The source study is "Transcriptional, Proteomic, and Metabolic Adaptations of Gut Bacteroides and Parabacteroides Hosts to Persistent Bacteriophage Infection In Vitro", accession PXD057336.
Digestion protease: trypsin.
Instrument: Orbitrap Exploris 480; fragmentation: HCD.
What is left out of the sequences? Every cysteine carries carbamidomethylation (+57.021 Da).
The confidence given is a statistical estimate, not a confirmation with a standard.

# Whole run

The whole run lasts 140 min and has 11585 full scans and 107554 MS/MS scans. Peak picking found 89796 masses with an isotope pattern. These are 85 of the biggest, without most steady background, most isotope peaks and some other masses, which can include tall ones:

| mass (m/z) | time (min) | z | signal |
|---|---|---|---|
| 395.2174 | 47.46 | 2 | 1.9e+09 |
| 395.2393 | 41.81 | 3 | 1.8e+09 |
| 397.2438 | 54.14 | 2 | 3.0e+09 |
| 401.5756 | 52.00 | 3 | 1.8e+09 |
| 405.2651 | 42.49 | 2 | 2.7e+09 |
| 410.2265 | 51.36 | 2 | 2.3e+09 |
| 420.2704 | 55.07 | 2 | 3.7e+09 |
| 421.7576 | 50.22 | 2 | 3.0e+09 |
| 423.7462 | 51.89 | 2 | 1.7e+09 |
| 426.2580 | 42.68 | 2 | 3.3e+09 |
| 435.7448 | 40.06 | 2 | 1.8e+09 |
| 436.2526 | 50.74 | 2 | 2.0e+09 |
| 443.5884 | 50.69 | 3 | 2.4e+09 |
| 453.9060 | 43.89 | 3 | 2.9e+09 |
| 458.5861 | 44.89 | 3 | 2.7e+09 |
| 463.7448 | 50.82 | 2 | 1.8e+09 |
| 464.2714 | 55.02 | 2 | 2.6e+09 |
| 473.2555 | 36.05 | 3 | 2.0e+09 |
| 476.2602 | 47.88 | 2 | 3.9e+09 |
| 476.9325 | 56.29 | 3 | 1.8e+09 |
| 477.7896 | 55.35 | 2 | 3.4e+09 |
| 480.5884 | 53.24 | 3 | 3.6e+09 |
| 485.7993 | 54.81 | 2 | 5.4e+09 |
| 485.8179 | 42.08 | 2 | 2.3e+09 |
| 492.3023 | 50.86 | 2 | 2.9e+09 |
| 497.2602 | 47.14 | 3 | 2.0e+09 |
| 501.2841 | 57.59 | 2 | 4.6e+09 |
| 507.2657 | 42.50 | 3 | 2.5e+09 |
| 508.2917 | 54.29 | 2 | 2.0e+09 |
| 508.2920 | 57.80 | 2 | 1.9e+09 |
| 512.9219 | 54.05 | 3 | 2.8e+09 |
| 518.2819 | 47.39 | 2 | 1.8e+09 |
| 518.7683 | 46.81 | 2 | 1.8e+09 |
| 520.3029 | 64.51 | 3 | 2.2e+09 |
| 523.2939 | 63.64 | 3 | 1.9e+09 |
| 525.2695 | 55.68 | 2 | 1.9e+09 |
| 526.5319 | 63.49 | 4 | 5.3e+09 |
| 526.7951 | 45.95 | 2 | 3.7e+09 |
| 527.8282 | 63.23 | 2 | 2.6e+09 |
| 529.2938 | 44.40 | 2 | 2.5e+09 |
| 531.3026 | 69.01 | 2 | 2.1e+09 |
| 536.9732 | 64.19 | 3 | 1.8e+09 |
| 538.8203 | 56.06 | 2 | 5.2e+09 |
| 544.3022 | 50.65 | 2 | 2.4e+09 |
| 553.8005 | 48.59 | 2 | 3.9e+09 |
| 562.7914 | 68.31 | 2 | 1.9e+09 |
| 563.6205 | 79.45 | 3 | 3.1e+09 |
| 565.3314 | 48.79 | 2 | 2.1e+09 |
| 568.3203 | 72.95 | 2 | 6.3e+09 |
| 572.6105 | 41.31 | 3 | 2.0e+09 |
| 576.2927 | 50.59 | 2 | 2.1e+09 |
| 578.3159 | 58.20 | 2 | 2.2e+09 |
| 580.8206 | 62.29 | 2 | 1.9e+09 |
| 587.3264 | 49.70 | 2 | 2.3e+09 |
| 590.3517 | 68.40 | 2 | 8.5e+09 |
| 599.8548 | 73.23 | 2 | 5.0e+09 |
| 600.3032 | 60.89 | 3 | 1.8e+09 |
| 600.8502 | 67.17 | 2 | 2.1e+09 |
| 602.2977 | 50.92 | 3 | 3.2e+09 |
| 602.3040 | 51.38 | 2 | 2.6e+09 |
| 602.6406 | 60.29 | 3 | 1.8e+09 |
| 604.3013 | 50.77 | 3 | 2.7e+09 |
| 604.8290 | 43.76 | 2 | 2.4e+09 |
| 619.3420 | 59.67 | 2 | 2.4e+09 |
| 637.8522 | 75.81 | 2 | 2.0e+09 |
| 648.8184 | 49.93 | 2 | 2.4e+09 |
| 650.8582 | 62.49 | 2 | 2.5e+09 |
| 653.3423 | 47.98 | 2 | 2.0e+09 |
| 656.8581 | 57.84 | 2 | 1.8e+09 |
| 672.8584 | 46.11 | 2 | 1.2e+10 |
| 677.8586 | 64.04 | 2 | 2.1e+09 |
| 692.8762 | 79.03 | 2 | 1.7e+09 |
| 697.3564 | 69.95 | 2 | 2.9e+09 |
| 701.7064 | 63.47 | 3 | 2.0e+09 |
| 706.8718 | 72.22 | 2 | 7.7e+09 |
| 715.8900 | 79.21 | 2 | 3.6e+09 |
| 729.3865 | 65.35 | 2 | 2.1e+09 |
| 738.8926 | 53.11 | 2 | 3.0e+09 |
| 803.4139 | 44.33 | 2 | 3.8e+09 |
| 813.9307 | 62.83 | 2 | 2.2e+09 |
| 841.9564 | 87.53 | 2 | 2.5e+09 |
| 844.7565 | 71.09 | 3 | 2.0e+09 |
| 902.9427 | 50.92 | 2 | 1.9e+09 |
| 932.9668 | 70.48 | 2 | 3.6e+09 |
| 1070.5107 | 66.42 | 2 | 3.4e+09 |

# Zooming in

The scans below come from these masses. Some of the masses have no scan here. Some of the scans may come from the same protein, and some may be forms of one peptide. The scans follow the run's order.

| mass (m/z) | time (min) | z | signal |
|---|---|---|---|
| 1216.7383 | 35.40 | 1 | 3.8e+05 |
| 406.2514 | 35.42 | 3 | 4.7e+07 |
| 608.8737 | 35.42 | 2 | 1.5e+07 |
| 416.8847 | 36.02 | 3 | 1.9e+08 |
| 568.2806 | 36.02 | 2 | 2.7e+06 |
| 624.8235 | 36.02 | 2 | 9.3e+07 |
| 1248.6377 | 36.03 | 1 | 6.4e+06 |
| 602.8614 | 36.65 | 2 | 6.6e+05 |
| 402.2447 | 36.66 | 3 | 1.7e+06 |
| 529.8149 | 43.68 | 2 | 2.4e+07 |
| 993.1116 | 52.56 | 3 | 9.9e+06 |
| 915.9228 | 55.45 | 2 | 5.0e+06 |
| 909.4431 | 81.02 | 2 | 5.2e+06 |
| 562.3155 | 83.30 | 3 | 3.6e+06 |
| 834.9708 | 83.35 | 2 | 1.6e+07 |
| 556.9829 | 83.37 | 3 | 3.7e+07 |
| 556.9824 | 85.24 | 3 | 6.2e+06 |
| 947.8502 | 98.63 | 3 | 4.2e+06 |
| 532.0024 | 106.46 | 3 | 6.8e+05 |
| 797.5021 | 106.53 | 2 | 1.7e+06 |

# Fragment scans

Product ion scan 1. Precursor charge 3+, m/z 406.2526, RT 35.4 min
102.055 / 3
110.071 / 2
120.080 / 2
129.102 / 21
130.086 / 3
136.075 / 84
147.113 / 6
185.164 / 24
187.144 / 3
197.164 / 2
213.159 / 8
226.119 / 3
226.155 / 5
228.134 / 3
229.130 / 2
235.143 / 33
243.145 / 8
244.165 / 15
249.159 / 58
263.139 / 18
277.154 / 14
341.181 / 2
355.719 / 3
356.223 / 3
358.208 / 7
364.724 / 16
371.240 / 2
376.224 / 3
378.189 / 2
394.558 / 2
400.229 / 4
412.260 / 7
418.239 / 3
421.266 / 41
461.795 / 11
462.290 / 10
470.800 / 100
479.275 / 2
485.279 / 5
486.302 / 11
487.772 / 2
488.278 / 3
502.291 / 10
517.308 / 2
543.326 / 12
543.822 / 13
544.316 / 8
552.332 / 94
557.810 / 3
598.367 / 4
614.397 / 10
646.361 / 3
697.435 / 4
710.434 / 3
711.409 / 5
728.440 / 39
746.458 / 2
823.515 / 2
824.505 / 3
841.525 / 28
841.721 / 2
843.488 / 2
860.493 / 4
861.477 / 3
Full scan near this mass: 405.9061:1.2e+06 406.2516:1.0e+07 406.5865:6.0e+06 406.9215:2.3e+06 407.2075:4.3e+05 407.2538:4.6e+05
Peptide: LYVINKKNPK - 99%
Source protein: Large ribosomal subunit protein bL36 (rpmJ, A0A3E4L1X9, Bacteroides intestinalis)
Peak annotations: y1 +K at 147.113; y2 +P at 244.165; y3 +N at 358.208; y4 +K at 486.302; y5 +K at 614.397; y6 +N at 728.440; y6++ at 364.724; y7 +I at 841.525; y7++ at 421.266; y8++ +V at 470.800; y9++ +Y at 552.332; b2 +LY at 277.154; b3 +V at 376.224; y1-H2O at 129.102; y1-NH3 at 130.086; y2-H2O at 226.155; y3-NH3 at 341.181; y4-NH3++ at 235.143; y6-NH3 at 711.409; y7-NH3 at 824.505; y8-NH3++ at 462.290; y9-NH3++ at 543.822; a2 at 249.159; internal VI-CO at 185.164; internal VI at 213.159; internal IN at 228.134; internal NK at 243.145; internal YV at 263.139; internal NKK at 371.240; internal NKKN at 485.279; imm(Y) at 136.075

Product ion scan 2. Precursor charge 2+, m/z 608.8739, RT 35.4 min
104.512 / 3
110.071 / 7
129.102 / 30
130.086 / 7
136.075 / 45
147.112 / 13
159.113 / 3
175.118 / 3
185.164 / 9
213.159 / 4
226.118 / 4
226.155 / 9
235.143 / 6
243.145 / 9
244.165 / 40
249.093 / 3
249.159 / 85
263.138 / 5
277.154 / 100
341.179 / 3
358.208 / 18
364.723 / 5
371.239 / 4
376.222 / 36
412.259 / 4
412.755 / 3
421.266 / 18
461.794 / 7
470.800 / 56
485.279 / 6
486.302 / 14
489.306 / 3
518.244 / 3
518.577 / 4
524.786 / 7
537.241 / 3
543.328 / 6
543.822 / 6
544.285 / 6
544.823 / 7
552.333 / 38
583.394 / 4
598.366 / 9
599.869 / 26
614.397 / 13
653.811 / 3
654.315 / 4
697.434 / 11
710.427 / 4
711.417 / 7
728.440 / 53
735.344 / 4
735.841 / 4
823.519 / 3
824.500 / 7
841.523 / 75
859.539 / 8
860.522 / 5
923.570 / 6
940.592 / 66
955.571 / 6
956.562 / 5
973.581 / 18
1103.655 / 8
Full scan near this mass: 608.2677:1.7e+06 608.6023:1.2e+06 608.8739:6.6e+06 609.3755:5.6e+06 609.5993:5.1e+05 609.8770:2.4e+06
The same neutral mass as scan 1, in a different charge state and at about the same time. Recurring here: that scan's y4, y5, y6, y6++, y7, y7++, y8++ and y9++.
Peptide: LYVINKKNPK - 99%
Source protein: Large ribosomal subunit protein bL36 (rpmJ, A0A3E4L1X9, Bacteroides intestinalis)
Peak annotations: y1 +K at 147.112; y2 +P at 244.165; y3 +N at 358.208; y4 +K at 486.302; y5 +K at 614.397; y6 +N at 728.440; y6++ at 364.723; y7 +I at 841.523; y7++ at 421.266; y8 +V at 940.592; y8++ at 470.800; y9 +Y at 1103.655; y9++ at 552.333; b2 +LY at 277.154; b3 +V at 376.222; b4 +I at 489.306; b7 +NKK at 859.539; b8 +N at 973.581; y1-H2O at 129.102; y1-NH3 at 130.086; y2-H2O at 226.155; y3-NH3 at 341.179; y6-NH3 at 711.417; y7-NH3 at 824.500; y7-NH3++ at 412.755; y8-NH3 at 923.570; y9-NH3++ at 543.822; b8-H2O at 955.571; b8-NH3 at 956.562; a2 at 249.159; p-H2O++ at 599.869; internal VI-CO at 185.164; internal VI at 213.159; internal YV-CO at 235.143; internal NK at 243.145; internal YV at 263.138; internal NKK at 371.239; internal NKKN at 485.279; imm(Y) at 136.075

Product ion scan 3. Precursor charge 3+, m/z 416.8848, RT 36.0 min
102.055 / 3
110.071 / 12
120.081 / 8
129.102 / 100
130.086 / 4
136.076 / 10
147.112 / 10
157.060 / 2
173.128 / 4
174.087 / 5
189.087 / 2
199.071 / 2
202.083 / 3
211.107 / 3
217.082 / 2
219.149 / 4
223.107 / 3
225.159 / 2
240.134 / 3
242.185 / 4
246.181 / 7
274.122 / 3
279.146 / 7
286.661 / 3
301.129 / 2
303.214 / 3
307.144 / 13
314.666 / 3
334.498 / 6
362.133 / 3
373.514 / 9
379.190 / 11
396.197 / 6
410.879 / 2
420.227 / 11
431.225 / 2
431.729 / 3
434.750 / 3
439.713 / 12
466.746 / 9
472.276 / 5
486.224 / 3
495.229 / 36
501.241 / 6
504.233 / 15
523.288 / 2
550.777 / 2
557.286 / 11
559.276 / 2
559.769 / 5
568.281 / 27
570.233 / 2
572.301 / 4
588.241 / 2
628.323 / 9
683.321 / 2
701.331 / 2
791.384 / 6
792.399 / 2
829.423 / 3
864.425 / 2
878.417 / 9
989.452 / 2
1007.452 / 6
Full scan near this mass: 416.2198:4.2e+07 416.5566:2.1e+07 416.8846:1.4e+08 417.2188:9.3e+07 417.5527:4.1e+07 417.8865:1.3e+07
Peptide: LKESYAHLCK - 99%
Source protein: Malate dehydrogenase (DW712_09055, A0A414LDH9, Bacteroides intestinalis)
Peak annotations: y1 +K at 147.112; y2 +C at 307.144; y3 +L at 420.227; y4 +H at 557.286; y4++ at 279.146; y5 +A at 628.323; y5++ at 314.666; y6 +Y at 791.384; y6++ at 396.197; y7 +S at 878.417; y7++ at 439.713; y8 +E at 1007.452; y8++ at 504.233; y9++ +K at 568.281; y9+++ at 379.190; b2 +LK at 242.185; b7 at 829.423; y1-H2O at 129.102; y1-NH3 at 130.086; y8-H2O at 989.452; y8-H2O++ at 495.229; y9-H2O++ at 559.276; y9-NH3++ at 559.769; b2-NH3 at 225.159; p-H2O+++ at 410.879; internal ES-CO at 189.087; internal ES-H2O at 199.071; internal ES at 217.082; internal LC at 274.122; imm(E) at 102.055; imm(H) at 110.071; imm(Y) at 136.076

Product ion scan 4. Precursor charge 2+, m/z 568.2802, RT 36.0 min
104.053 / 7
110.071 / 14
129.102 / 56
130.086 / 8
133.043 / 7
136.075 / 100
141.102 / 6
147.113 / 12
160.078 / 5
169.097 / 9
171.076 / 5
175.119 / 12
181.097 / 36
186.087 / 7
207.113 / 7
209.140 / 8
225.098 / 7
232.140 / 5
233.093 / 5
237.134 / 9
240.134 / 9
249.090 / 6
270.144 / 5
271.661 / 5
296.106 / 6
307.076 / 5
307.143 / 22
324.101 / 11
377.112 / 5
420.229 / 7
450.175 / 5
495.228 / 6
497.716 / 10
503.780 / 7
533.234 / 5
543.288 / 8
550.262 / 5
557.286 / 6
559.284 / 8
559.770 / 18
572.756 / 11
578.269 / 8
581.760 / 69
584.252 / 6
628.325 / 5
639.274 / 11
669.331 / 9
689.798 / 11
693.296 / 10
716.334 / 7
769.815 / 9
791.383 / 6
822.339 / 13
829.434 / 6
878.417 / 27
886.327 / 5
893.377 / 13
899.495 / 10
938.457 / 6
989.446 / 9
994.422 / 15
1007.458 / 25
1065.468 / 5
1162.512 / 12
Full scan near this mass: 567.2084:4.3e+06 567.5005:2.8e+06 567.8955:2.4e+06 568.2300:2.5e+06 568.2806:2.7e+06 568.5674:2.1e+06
Compared with scan 3, this peptide measures about 113.09 Da lighter. The two peak together, so the shorter may have broken off the longer in the ion source. The peaks in common include scan 3's y1, y2, y3, y4, y5, y6, y7 and y8. Shifted by that mass: scan 3's b7 to 716.334 (b6 here).
Peptide: KESYAHLCK - 99%
Source protein: Malate dehydrogenase (DW712_09055, A0A414LDH9, Bacteroides intestinalis)
Peak annotations: y1 +K at 147.113; y2 +C at 307.143; y3 +L at 420.229; y4 +H at 557.286; y5 +A at 628.325; y6 +Y at 791.383; y7 +S at 878.417; y8 +E at 1007.458; b6 at 716.334; b8 +LC at 989.446; b8++ at 495.228; y1-H2O at 129.102; y1-NH3 at 130.086; b2-H2O at 240.134; p-NH3++ at 559.770; imm(H) at 110.071; imm(C(cam)) at 133.043; imm(Y) at 136.075

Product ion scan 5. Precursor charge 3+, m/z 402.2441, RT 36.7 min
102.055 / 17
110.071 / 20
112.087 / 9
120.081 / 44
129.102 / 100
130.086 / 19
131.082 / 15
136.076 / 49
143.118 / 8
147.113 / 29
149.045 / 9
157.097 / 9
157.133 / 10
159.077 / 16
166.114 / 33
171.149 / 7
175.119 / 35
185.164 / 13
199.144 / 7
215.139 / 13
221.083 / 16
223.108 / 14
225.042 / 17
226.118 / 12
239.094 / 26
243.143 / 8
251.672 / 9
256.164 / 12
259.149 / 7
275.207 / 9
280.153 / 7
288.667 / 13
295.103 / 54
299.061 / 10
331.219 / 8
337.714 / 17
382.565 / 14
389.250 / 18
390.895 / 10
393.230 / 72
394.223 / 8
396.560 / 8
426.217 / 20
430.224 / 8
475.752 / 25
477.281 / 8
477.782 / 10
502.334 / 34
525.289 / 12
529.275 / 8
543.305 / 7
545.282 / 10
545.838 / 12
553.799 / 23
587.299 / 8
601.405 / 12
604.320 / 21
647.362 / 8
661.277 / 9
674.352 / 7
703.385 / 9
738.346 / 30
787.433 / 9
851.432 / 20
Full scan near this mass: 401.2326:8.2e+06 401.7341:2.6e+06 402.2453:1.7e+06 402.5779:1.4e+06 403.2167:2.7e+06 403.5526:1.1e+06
Peptide: NGRLYVINKK - 99%
Source protein: Large ribosomal subunit protein bL36 (rpmJ, A0A3E4L1X9, Bacteroides intestinalis)
Peak annotations: y1 +K at 147.113; y2 +K at 275.207; y3 +N at 389.250; y4 +I at 502.334; y4++ at 251.672; y5 +V at 601.405; y9++ at 545.838; b5 at 604.320; b6 +V at 703.385; y1-H2O at 129.102; y1-NH3 at 130.086; b5-NH3 at 587.299; imm(R-NH3) at 112.087; imm(Y) at 136.076

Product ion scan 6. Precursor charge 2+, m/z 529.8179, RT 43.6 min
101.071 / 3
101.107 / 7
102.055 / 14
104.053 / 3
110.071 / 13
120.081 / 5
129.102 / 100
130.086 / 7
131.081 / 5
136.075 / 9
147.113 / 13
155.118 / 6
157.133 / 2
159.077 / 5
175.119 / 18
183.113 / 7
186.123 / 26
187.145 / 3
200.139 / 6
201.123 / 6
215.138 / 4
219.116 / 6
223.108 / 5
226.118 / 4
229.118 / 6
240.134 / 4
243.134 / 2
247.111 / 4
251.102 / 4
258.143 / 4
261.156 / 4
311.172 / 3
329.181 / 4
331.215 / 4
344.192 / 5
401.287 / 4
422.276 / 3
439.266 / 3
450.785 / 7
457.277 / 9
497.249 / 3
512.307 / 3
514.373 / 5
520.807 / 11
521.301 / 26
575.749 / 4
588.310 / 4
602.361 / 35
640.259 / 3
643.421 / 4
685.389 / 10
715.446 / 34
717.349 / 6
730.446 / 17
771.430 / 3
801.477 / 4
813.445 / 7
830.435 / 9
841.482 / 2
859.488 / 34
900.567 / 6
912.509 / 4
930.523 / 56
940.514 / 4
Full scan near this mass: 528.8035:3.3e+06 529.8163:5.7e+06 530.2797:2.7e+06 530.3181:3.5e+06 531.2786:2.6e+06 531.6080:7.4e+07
Peptide: KAESEILIR - 90%
Peak annotations: y1 +R at 175.119; y3 +LI at 401.287; y4 +I at 514.373; y5 +E at 643.421; y6 +S at 730.446; y7 +E at 859.488; y8 +A at 930.523; b2 +KA at 200.139; b3 +E at 329.181; b7 at 771.430; y7-H2O at 841.482; y8-H2O at 912.509; b2-NH3 at 183.113; b3-H2O at 311.172; a1 at 101.107; p-H2O++ at 520.807; p-NH3++ at 521.301; imm(E) at 102.055

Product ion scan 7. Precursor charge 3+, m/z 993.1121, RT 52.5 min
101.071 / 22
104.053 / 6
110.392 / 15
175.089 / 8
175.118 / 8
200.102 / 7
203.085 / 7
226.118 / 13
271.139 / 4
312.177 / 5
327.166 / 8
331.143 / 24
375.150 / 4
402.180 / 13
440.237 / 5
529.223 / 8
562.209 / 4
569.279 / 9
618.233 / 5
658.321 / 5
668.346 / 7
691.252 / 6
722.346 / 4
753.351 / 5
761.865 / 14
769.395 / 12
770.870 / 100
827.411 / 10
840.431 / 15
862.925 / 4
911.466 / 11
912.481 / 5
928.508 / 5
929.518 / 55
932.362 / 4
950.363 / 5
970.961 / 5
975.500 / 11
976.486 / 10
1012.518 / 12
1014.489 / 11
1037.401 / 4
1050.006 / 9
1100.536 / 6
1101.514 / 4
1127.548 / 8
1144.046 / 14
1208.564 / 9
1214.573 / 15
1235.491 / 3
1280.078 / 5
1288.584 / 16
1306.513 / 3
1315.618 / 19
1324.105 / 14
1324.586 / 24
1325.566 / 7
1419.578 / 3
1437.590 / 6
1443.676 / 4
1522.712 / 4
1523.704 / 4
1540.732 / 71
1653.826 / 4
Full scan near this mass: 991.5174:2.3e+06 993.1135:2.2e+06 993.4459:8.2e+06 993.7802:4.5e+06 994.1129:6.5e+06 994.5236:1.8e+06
Peptide: MAQACESTASSEALPQTSDTAATVEQHR - 99%
Source protein: AraC family transcriptional regulator (EAJ06_03065, A0A4Q5HIE7, Bacteroides intestinalis)
Peak annotations: y1 +R at 175.118; y2 +H at 312.177; y3 +Q at 440.237; y4 +E at 569.279; y5 +V at 668.346; y6 +T at 769.395; y7 +A at 840.431; y8 +A at 911.466; y9 +T at 1012.518; y10 +D at 1127.548; y11 +S at 1214.573; y12 +T at 1315.618; y12++ at 658.321; y13 +Q at 1443.676; y13++ at 722.346; y14 +P at 1540.732; y14++ at 770.870; y15 +L at 1653.826; y15++ at 827.411; y16++ +A at 862.925; y18++ +SE at 970.961; y19++ +S at 1014.489; y20++ +A at 1050.006; y21++ +T at 1100.536; y22++ +S at 1144.046; y23++ +E at 1208.564; y24++ +C at 1288.584; y25++ +A at 1324.105; b2 +MA at 203.085; b3 +Q at 331.143; b4 +A at 402.180; b5 +C at 562.209; b6 +E at 691.252; b9 +STA at 950.363; b10 +S at 1037.401; b14 at 1437.590; y14-H2O at 1522.712; y14-NH3 at 1523.704; y14-H2O++ at 761.865; y24-NH3++ at 1280.078; b9-H2O at 932.362; b13-H2O at 1306.513; b14-H2O at 1419.578; a2 at 175.089; internal AQ at 200.102; internal PQ at 226.118; internal AQA at 271.139; internal PQT at 327.166; internal ASSE at 375.150; internal PQTSD at 529.223; imm(Q) at 101.071; imm(M) at 104.053

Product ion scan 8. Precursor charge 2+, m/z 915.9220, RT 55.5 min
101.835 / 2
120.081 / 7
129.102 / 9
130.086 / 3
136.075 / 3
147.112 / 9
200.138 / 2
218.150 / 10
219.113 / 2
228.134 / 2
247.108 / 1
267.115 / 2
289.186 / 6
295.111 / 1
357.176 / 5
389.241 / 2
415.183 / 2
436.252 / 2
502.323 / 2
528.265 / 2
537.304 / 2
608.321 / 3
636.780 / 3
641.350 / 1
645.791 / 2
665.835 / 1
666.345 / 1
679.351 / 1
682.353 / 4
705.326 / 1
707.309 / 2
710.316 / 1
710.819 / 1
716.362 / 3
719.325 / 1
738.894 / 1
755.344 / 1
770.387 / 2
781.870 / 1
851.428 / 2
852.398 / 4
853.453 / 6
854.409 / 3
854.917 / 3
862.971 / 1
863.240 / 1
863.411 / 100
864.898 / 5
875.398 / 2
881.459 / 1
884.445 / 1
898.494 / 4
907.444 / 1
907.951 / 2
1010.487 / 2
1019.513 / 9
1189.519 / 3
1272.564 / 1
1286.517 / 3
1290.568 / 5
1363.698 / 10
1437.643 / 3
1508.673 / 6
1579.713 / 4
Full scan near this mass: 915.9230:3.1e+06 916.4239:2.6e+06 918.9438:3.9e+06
Peptide: no reliable match

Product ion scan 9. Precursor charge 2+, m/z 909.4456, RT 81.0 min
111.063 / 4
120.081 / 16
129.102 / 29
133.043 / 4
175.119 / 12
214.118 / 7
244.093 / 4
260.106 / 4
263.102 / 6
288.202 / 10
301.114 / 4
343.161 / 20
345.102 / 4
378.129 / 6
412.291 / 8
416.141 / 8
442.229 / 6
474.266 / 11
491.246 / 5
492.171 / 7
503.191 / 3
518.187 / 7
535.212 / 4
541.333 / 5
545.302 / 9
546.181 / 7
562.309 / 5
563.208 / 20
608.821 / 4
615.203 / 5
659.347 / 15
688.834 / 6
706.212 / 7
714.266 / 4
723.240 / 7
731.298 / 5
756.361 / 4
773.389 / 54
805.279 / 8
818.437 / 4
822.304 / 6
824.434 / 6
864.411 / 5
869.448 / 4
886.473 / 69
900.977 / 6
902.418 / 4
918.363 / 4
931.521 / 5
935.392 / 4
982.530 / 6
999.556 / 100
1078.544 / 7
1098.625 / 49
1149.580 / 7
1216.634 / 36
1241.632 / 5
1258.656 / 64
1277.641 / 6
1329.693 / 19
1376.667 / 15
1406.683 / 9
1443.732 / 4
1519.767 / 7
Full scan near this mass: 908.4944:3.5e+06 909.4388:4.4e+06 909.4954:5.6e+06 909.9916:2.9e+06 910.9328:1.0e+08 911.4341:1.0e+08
Peptide: VNEVCPGMINTSILDR - 90%
Source protein: SDR family oxidoreductase (DWX27_10320, A0A415NA30, Bacteroides intestinalis)
Peak annotations: y1 +R at 175.119; y7 at 818.437; y8 +I at 931.521; y11 +PGM at 1216.634; y11++ at 608.821; y12 +C at 1376.667; y12++ at 688.834; b2 +VN at 214.118; b3 +E at 343.161; b4 +V at 442.229; imm(C(cam)) at 133.043
Likely co-fragmented peptide: GLKLEQATIEMLGTADK (2+, m/z 909.48): b4 at 412.291; y5 at 491.246; b5 at 541.333; y8 at 864.411; y10 at 1078.544; y11 at 1149.580; y12 at 1277.641; y13 at 1406.683; y14 at 1519.767

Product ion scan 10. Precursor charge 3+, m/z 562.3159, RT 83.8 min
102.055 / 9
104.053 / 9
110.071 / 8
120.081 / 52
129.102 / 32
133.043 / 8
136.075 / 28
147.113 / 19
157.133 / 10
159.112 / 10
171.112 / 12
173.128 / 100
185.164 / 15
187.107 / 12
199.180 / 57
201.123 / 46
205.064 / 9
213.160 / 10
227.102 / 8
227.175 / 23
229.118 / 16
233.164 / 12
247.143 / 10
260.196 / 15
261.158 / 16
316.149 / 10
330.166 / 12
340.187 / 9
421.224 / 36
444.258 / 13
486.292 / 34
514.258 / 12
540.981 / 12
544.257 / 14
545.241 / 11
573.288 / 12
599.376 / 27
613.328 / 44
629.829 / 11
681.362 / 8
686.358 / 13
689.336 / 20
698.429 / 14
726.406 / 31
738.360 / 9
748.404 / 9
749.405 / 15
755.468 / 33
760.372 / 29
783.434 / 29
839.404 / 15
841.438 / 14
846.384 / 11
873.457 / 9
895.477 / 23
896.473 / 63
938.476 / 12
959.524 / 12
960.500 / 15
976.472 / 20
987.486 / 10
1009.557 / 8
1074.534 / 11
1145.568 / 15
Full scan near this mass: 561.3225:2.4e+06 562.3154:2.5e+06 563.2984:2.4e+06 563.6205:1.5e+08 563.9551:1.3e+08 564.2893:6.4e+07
Peptide: LRDEVIGM[Oxidation]GVLPEIK - 99%
Source protein: Malate dehydrogenase (DW712_09055, A0A414LDH9, Bacteroides intestinalis)
Peak annotations: y1 +K at 147.113; y2 +I at 260.196; y4 +PE at 486.292; y5 +L at 599.376; y7 +GV at 755.468; y9 +GM[Oxidation] at 959.524; b4 at 514.258; b5 +V at 613.328; b6 +I at 726.406; b7 +G at 783.434; b9 +M[Oxidation]G at 987.486; y1-H2O at 129.102; p-CH4SO+++ at 540.981; internal LPE at 340.187; imm(E) at 102.055; imm(M) at 104.053

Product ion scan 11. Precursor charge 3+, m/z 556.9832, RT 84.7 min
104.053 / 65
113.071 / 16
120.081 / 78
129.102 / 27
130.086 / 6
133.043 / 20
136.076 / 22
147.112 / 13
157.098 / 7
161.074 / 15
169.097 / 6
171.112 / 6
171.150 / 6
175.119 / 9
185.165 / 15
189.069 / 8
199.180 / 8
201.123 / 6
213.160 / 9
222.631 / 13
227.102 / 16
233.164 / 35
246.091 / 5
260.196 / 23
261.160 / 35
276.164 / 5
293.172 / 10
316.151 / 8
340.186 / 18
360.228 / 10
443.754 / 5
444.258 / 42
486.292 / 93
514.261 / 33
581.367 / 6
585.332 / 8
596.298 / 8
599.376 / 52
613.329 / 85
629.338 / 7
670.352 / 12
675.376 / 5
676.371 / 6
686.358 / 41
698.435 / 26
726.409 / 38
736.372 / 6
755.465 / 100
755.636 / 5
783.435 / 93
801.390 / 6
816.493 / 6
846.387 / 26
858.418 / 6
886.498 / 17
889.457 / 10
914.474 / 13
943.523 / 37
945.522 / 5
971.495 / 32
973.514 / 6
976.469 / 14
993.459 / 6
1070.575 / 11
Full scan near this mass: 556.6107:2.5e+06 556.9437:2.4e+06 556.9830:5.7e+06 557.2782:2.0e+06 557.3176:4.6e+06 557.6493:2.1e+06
Compared with scan 10, the neutral mass is about 16.00 Da lighter. Shared peaks include that scan's b5, b6, b7, y1, y2, y4, y5 and y7. Shifted by that mass: scan 10's b9 to 971.495, y9 to 943.523.
Peptide: LRDEVIGMGVLPEIK - 99%
Source protein: Malate dehydrogenase (DW712_09055, A0A414LDH9, Bacteroides intestinalis)
Peak annotations: y1 +K at 147.112; y2 +I at 260.196; y4 +PE at 486.292; y5 +L at 599.376; y6 +V at 698.435; y7 +G at 755.465; y8 +M at 886.498; y8++ at 443.754; y9 +G at 943.523; b4 at 514.261; b5 +V at 613.329; b6 +I at 726.409; b7 +G at 783.435; b8 +M at 914.474; b9 +G at 971.495; b10 +V at 1070.575; y1-H2O at 129.102; y1-NH3 at 130.086; y5-H2O at 581.367; b5-NH3 at 596.298; a5 at 585.332; internal GV at 157.098; internal GM-CO at 161.074; internal IG at 171.112; internal VI-CO at 185.165; internal GM at 189.069; internal VI at 213.160; internal PE at 227.102; internal GMG at 246.091; internal LPE at 340.186; imm(M) at 104.053
Likely co-fragmented peptide: LFVVDTFCGANPATR (3+, m/z 556.61): y1 at 175.119; b2 at 261.160; y2 at 276.164; b3 at 360.228; y4 at 444.258; y6 at 629.338; y7 at 686.358; y8 at 846.387; y9 at 993.459

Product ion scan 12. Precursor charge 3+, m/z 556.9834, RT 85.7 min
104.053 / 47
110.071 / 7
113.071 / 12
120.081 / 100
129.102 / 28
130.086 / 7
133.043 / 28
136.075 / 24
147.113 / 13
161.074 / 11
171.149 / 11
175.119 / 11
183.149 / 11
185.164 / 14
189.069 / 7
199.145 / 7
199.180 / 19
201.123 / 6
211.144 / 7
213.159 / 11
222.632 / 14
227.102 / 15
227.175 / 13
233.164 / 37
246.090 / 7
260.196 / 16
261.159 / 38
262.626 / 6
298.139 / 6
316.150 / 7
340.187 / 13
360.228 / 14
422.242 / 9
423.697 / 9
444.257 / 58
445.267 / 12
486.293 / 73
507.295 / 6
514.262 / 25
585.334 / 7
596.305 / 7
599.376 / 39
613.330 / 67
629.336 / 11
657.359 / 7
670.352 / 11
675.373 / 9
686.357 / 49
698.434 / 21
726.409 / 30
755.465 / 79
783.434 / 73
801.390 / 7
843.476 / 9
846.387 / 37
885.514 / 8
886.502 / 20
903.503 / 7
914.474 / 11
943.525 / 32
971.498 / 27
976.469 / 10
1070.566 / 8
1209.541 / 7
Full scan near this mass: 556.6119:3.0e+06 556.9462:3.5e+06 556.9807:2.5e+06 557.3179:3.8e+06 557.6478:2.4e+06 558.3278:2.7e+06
Same precursor as scan 11. Shared peaks include that scan's b10, y1, y2, y4, y5, y7, y8 and y9.
Peptide: LRDEVIGMGVLPEIK - 99%
Source protein: Malate dehydrogenase (DW712_09055, A0A414LDH9, Bacteroides intestinalis)
Peak annotations: y1 +K at 147.113; y2 +I at 260.196; y4 +PE at 486.293; y5 +L at 599.376; y7 +GV at 755.465; y8 +M at 886.502; y9 +G at 943.525; b4 at 514.262; b5 +V at 613.330; b6 +I at 726.409; b7 +G at 783.434; b8 +M at 914.474; b9 +G at 971.498; b10 +V at 1070.566; y1-H2O at 129.102; y1-NH3 at 130.086; b5-NH3 at 596.305; a5 at 585.334; internal GM-CO at 161.074; internal LP-CO at 183.149; internal VI-CO at 185.164; internal GM at 189.069; internal LP at 211.144; internal VI at 213.159; internal PE at 227.102; internal GMG at 246.090; internal LPE at 340.187; imm(M) at 104.053
Likely co-fragmented peptide: LFVVDTFCGANPATR (3+, m/z 556.61): y1 at 175.119; b2 at 261.159; b3 at 360.228; y4 at 444.257; y6 at 629.336; b6 at 675.373; y7 at 686.357; y8 at 846.387

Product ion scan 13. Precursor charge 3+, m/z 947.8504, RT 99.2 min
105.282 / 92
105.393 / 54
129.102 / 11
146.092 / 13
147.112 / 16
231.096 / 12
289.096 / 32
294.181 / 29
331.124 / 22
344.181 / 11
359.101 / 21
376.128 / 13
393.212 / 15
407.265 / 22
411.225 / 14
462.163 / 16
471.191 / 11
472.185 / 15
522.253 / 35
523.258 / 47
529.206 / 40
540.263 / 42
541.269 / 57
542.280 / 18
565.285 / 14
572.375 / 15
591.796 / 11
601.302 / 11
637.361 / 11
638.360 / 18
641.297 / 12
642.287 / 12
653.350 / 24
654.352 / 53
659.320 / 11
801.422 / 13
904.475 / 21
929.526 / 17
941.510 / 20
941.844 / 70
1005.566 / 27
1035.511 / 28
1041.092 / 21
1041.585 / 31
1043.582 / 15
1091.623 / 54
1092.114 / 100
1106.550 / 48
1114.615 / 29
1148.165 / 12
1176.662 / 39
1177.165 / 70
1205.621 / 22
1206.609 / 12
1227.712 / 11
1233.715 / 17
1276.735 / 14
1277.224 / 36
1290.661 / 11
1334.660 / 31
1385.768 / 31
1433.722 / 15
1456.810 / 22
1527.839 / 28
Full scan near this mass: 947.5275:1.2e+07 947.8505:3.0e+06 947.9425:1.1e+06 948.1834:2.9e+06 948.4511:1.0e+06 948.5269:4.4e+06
Peptide: QCSLGITAGQLAIAAGTIANSGVNPVTKK picked at isotope +1 - 90%
Source protein: Glutaminase (glsA, A0A412XUB3, Bacteroides intestinalis)
Peak annotations: y1 +K at 147.112; y5 at 572.375; y9 at 929.526; y10 +N at 1043.582; y11 +A at 1114.615; y12 +I at 1227.712; y14 +GT at 1385.768; y15 +A at 1456.810; y16 +A at 1527.839; y21++ at 1005.566; y22++ +A at 1041.092; y23++ +T at 1091.623; y24++ +I at 1148.165; y25++ +G at 1176.662; y27++ +SL at 1276.735; b2 +QC at 289.096; b3 +S at 376.128; b6 +LGI at 659.320; y1-H2O at 129.102; b3-NH3 at 359.101; b4-NH3 at 472.185; b5-NH3 at 529.206; b6-H2O at 641.297; b6-NH3 at 642.287; p-H2O+++ at 941.510; p-NH3+++ at 941.844; y22++ isotope at 1041.585; y25++ isotope at 1177.165
Likely co-fragmented peptide: SNEMVEVAMSDISNQLK (2+, m/z 947.94): b3 at 331.124; b4 at 462.163; y8 at 904.475; y9 at 1035.511; y10 at 1106.550; y11 at 1205.621; y12 at 1334.660; y13 at 1433.722

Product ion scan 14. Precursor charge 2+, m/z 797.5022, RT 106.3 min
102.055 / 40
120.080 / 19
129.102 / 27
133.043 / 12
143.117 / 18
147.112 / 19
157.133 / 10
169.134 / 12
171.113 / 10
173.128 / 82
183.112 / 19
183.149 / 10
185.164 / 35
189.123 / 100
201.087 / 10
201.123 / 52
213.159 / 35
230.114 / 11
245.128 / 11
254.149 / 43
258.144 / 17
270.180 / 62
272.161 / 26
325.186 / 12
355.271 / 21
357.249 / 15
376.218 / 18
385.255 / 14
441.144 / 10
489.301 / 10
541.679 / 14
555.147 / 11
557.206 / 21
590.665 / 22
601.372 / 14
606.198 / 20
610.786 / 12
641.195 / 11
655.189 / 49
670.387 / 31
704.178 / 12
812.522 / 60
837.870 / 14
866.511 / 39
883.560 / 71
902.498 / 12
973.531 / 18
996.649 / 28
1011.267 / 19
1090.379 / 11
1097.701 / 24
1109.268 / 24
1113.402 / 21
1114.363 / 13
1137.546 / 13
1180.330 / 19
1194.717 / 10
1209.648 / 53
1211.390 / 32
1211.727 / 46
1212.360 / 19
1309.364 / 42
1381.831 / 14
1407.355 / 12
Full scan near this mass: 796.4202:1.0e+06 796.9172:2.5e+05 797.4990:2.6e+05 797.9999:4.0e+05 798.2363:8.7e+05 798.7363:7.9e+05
Peptide: VLGINTIAPILLTQK - 99%
Source protein: SDR family oxidoreductase (DWX27_10320, A0A415NA30, Bacteroides intestinalis)
Peak annotations: y1 +K at 147.112; y3 +TQ at 376.218; y4 +L at 489.301; y7 +PIL at 812.522; y8 +A at 883.560; y9 +I at 996.649; y11 +NT at 1211.727; y13 +GI at 1381.831; b2 +VL at 213.159; b3 +G at 270.180; y1-H2O at 129.102; y2-NH3 at 258.144; a2 at 185.164

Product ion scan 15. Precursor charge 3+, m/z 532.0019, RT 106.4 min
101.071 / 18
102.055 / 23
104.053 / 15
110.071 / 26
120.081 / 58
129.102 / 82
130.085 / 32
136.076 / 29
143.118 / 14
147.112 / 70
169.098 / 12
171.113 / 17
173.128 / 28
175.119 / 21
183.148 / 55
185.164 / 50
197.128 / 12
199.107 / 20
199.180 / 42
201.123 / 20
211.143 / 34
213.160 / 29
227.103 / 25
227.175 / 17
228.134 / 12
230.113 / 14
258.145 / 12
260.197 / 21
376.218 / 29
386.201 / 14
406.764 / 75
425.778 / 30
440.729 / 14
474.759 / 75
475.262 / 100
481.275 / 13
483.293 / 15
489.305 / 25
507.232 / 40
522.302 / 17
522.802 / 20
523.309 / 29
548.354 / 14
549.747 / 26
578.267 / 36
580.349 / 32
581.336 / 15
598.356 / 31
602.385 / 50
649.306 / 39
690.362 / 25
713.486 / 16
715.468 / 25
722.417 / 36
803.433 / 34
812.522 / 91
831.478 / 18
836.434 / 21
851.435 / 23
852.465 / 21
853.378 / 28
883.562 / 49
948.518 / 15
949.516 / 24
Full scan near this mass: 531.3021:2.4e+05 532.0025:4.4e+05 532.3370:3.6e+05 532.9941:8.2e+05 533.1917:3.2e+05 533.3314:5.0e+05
Same neutral mass as scan 14, at another charge and at about the same time. The peaks in common include that scan's b2, y1, y3, y4, y7 and y8.
Peptide: VLGINTIAPILLTQK - 99%
Source protein: SDR family oxidoreductase (DWX27_10320, A0A415NA30, Bacteroides intestinalis)
Peak annotations: y1 +K at 147.112; y3 +TQ at 376.218; y4 +L at 489.305; y5 +L at 602.385; y6 +I at 715.468; y7 +P at 812.522; y7++ at 406.764; y8 +A at 883.562; b2 +VL at 213.160; b6 at 598.356; y1-H2O at 129.102; y1-NH3 at 130.085; y2-NH3 at 258.145; b6-H2O at 580.349; a2 at 185.164; internal GINT at 386.201; imm(Q) at 101.071

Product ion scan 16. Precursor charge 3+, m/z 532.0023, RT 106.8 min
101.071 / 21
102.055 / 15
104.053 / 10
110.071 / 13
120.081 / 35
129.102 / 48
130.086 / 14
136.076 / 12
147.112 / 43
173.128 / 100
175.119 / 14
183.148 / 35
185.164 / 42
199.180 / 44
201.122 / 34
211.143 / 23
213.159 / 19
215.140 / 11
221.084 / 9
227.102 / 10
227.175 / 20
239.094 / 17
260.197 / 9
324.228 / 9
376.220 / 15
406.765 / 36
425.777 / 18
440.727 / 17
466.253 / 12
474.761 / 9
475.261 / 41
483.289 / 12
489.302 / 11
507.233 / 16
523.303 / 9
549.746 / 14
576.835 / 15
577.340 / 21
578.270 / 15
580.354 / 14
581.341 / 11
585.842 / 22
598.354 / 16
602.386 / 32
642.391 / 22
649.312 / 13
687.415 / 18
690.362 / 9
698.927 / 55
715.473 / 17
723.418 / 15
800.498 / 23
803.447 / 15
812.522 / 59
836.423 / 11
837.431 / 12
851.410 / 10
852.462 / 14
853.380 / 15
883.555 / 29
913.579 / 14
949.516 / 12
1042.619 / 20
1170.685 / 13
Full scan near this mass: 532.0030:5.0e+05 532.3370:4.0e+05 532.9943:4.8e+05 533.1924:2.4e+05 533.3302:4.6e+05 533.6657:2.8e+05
Same precursor as scan 15 and at about the same time. The peaks in common include that scan's y1, y3, y4, y5, y6, y7, y7++ and y8.
Peptide: VLGINTIAPILLTQK - 99%
Source protein: SDR family oxidoreductase (DWX27_10320, A0A415NA30, Bacteroides intestinalis)
Peak annotations: y1 +K at 147.112; y3 +TQ at 376.220; y4 +L at 489.302; y5 +L at 602.386; y6 +I at 715.473; y7 +P at 812.522; y7++ at 406.765; y8 +A at 883.555; b2 +VL at 213.159; b6 at 598.354; y1-H2O at 129.102; y1-NH3 at 130.086; a2 at 185.164; internal PIL at 324.228; imm(Q) at 101.071
Likely co-fragmented peptide: TVLIQELINNIAKK (3+, m/z 532.99): b2 at 201.122; y6 at 687.415; y7 at 800.498; y8 at 913.579; y9 at 1042.619; y10 at 1170.685

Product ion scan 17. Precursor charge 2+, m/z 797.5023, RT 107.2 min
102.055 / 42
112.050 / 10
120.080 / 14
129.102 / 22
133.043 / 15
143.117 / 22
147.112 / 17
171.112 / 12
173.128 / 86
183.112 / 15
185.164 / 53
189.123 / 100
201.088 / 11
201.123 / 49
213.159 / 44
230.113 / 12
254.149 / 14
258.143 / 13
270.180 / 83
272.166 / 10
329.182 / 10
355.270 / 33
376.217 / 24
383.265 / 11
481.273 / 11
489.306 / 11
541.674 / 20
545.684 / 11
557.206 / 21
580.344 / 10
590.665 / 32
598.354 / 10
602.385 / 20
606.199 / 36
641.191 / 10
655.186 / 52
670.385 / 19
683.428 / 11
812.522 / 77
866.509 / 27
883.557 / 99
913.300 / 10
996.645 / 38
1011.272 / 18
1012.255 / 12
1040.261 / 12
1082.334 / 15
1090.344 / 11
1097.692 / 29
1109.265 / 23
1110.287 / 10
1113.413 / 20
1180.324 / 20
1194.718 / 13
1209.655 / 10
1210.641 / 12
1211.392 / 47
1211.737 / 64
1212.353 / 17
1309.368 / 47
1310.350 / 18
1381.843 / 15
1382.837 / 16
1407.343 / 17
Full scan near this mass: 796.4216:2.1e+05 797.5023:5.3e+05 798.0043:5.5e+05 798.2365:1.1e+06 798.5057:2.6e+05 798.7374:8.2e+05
Same precursor as scan 14. Recurring here: that scan's y1, y3, y4, y7, y8, y9, y11 and y13.
Peptide: VLGINTIAPILLTQK - 99%
Source protein: SDR family oxidoreductase (DWX27_10320, A0A415NA30, Bacteroides intestinalis)
Peak annotations: y1 +K at 147.112; y3 +TQ at 376.217; y4 +L at 489.306; y5 +L at 602.385; y7 +PI at 812.522; y8 +A at 883.557; y9 +I at 996.645; y10 +T at 1097.692; y11 +N at 1211.737; y13 +GI at 1381.843; b2 +VL at 213.159; b3 +G at 270.180; b4 +I at 383.265; b6 +NT at 598.354; y1-H2O at 129.102; y2-NH3 at 258.143; y11-NH3 at 1194.718; b6-H2O at 580.344; a2 at 185.164; a4 at 355.270; internal INT at 329.182; y13 isotope at 1382.837

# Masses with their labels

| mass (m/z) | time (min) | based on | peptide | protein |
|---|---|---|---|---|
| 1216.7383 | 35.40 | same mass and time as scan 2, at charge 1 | LYVINKKNPK | rpmJ |
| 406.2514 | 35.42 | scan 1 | LYVINKKNPK | rpmJ |
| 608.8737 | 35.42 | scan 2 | LYVINKKNPK | rpmJ |
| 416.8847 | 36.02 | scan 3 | LKESYAHLCK | Malate dehydrogenase (A0A414LDH9) |
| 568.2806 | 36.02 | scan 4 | KESYAHLCK | Malate dehydrogenase (A0A414LDH9) |
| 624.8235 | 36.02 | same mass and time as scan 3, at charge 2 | LKESYAHLCK | Malate dehydrogenase (A0A414LDH9) |
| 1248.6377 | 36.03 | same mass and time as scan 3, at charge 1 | LKESYAHLCK | Malate dehydrogenase (A0A414LDH9) |
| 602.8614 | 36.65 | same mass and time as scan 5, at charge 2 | NGRLYVINKK | rpmJ |
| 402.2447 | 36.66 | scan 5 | NGRLYVINKK | rpmJ |
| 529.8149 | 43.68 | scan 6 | KAESEILIR | - |
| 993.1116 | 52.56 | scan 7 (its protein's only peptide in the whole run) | MAQACESTASSEALPQTSDTAATVEQHR | AraC family transcriptional regulator (A0A4Q5HIE7) (rests on one peptide) |
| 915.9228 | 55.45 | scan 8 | not assigned | - |
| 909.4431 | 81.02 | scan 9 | VNEVCPGMINTSILDR | SDR family oxidoreductase (A0A415NA30) |
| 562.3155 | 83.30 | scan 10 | LRDEVIGM[Oxidation]GVLPEIK | Malate dehydrogenase (A0A414LDH9) |
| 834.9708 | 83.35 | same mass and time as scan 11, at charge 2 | LRDEVIGMGVLPEIK | Malate dehydrogenase (A0A414LDH9) |
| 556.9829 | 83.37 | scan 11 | LRDEVIGMGVLPEIK | Malate dehydrogenase (A0A414LDH9) |
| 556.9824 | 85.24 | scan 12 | LRDEVIGMGVLPEIK | Malate dehydrogenase (A0A414LDH9) |
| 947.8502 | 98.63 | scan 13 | QCSLGITAGQLAIAAGTIANSGVNPVTKK picked at isotope +1 | glsA |
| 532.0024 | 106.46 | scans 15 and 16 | VLGINTIAPILLTQK | SDR family oxidoreductase (A0A415NA30) |
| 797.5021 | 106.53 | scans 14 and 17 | VLGINTIAPILLTQK | SDR family oxidoreductase (A0A415NA30) |

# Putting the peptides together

- Scans 1, 2 and 5: 2 peptides of Large ribosomal subunit protein bL36 (rpmJ, A0A3E4L1X9, Bacteroides intestinalis). These scans cover residues 20-32 of its 38 residues.
- Scans 3, 4, 10, 11 and 12: 3 peptides of Malate dehydrogenase (DW712_09055, A0A414LDH9, Bacteroides intestinalis). These scans cover residues 299-323 of its 333 residues.
- Scans 9, 14, 15, 16 and 17: 2 peptides of SDR family oxidoreductase (DWX27_10320, A0A415NA30, Bacteroides intestinalis). These scans cover residues 107-121 and 178-193 of its 248 residues.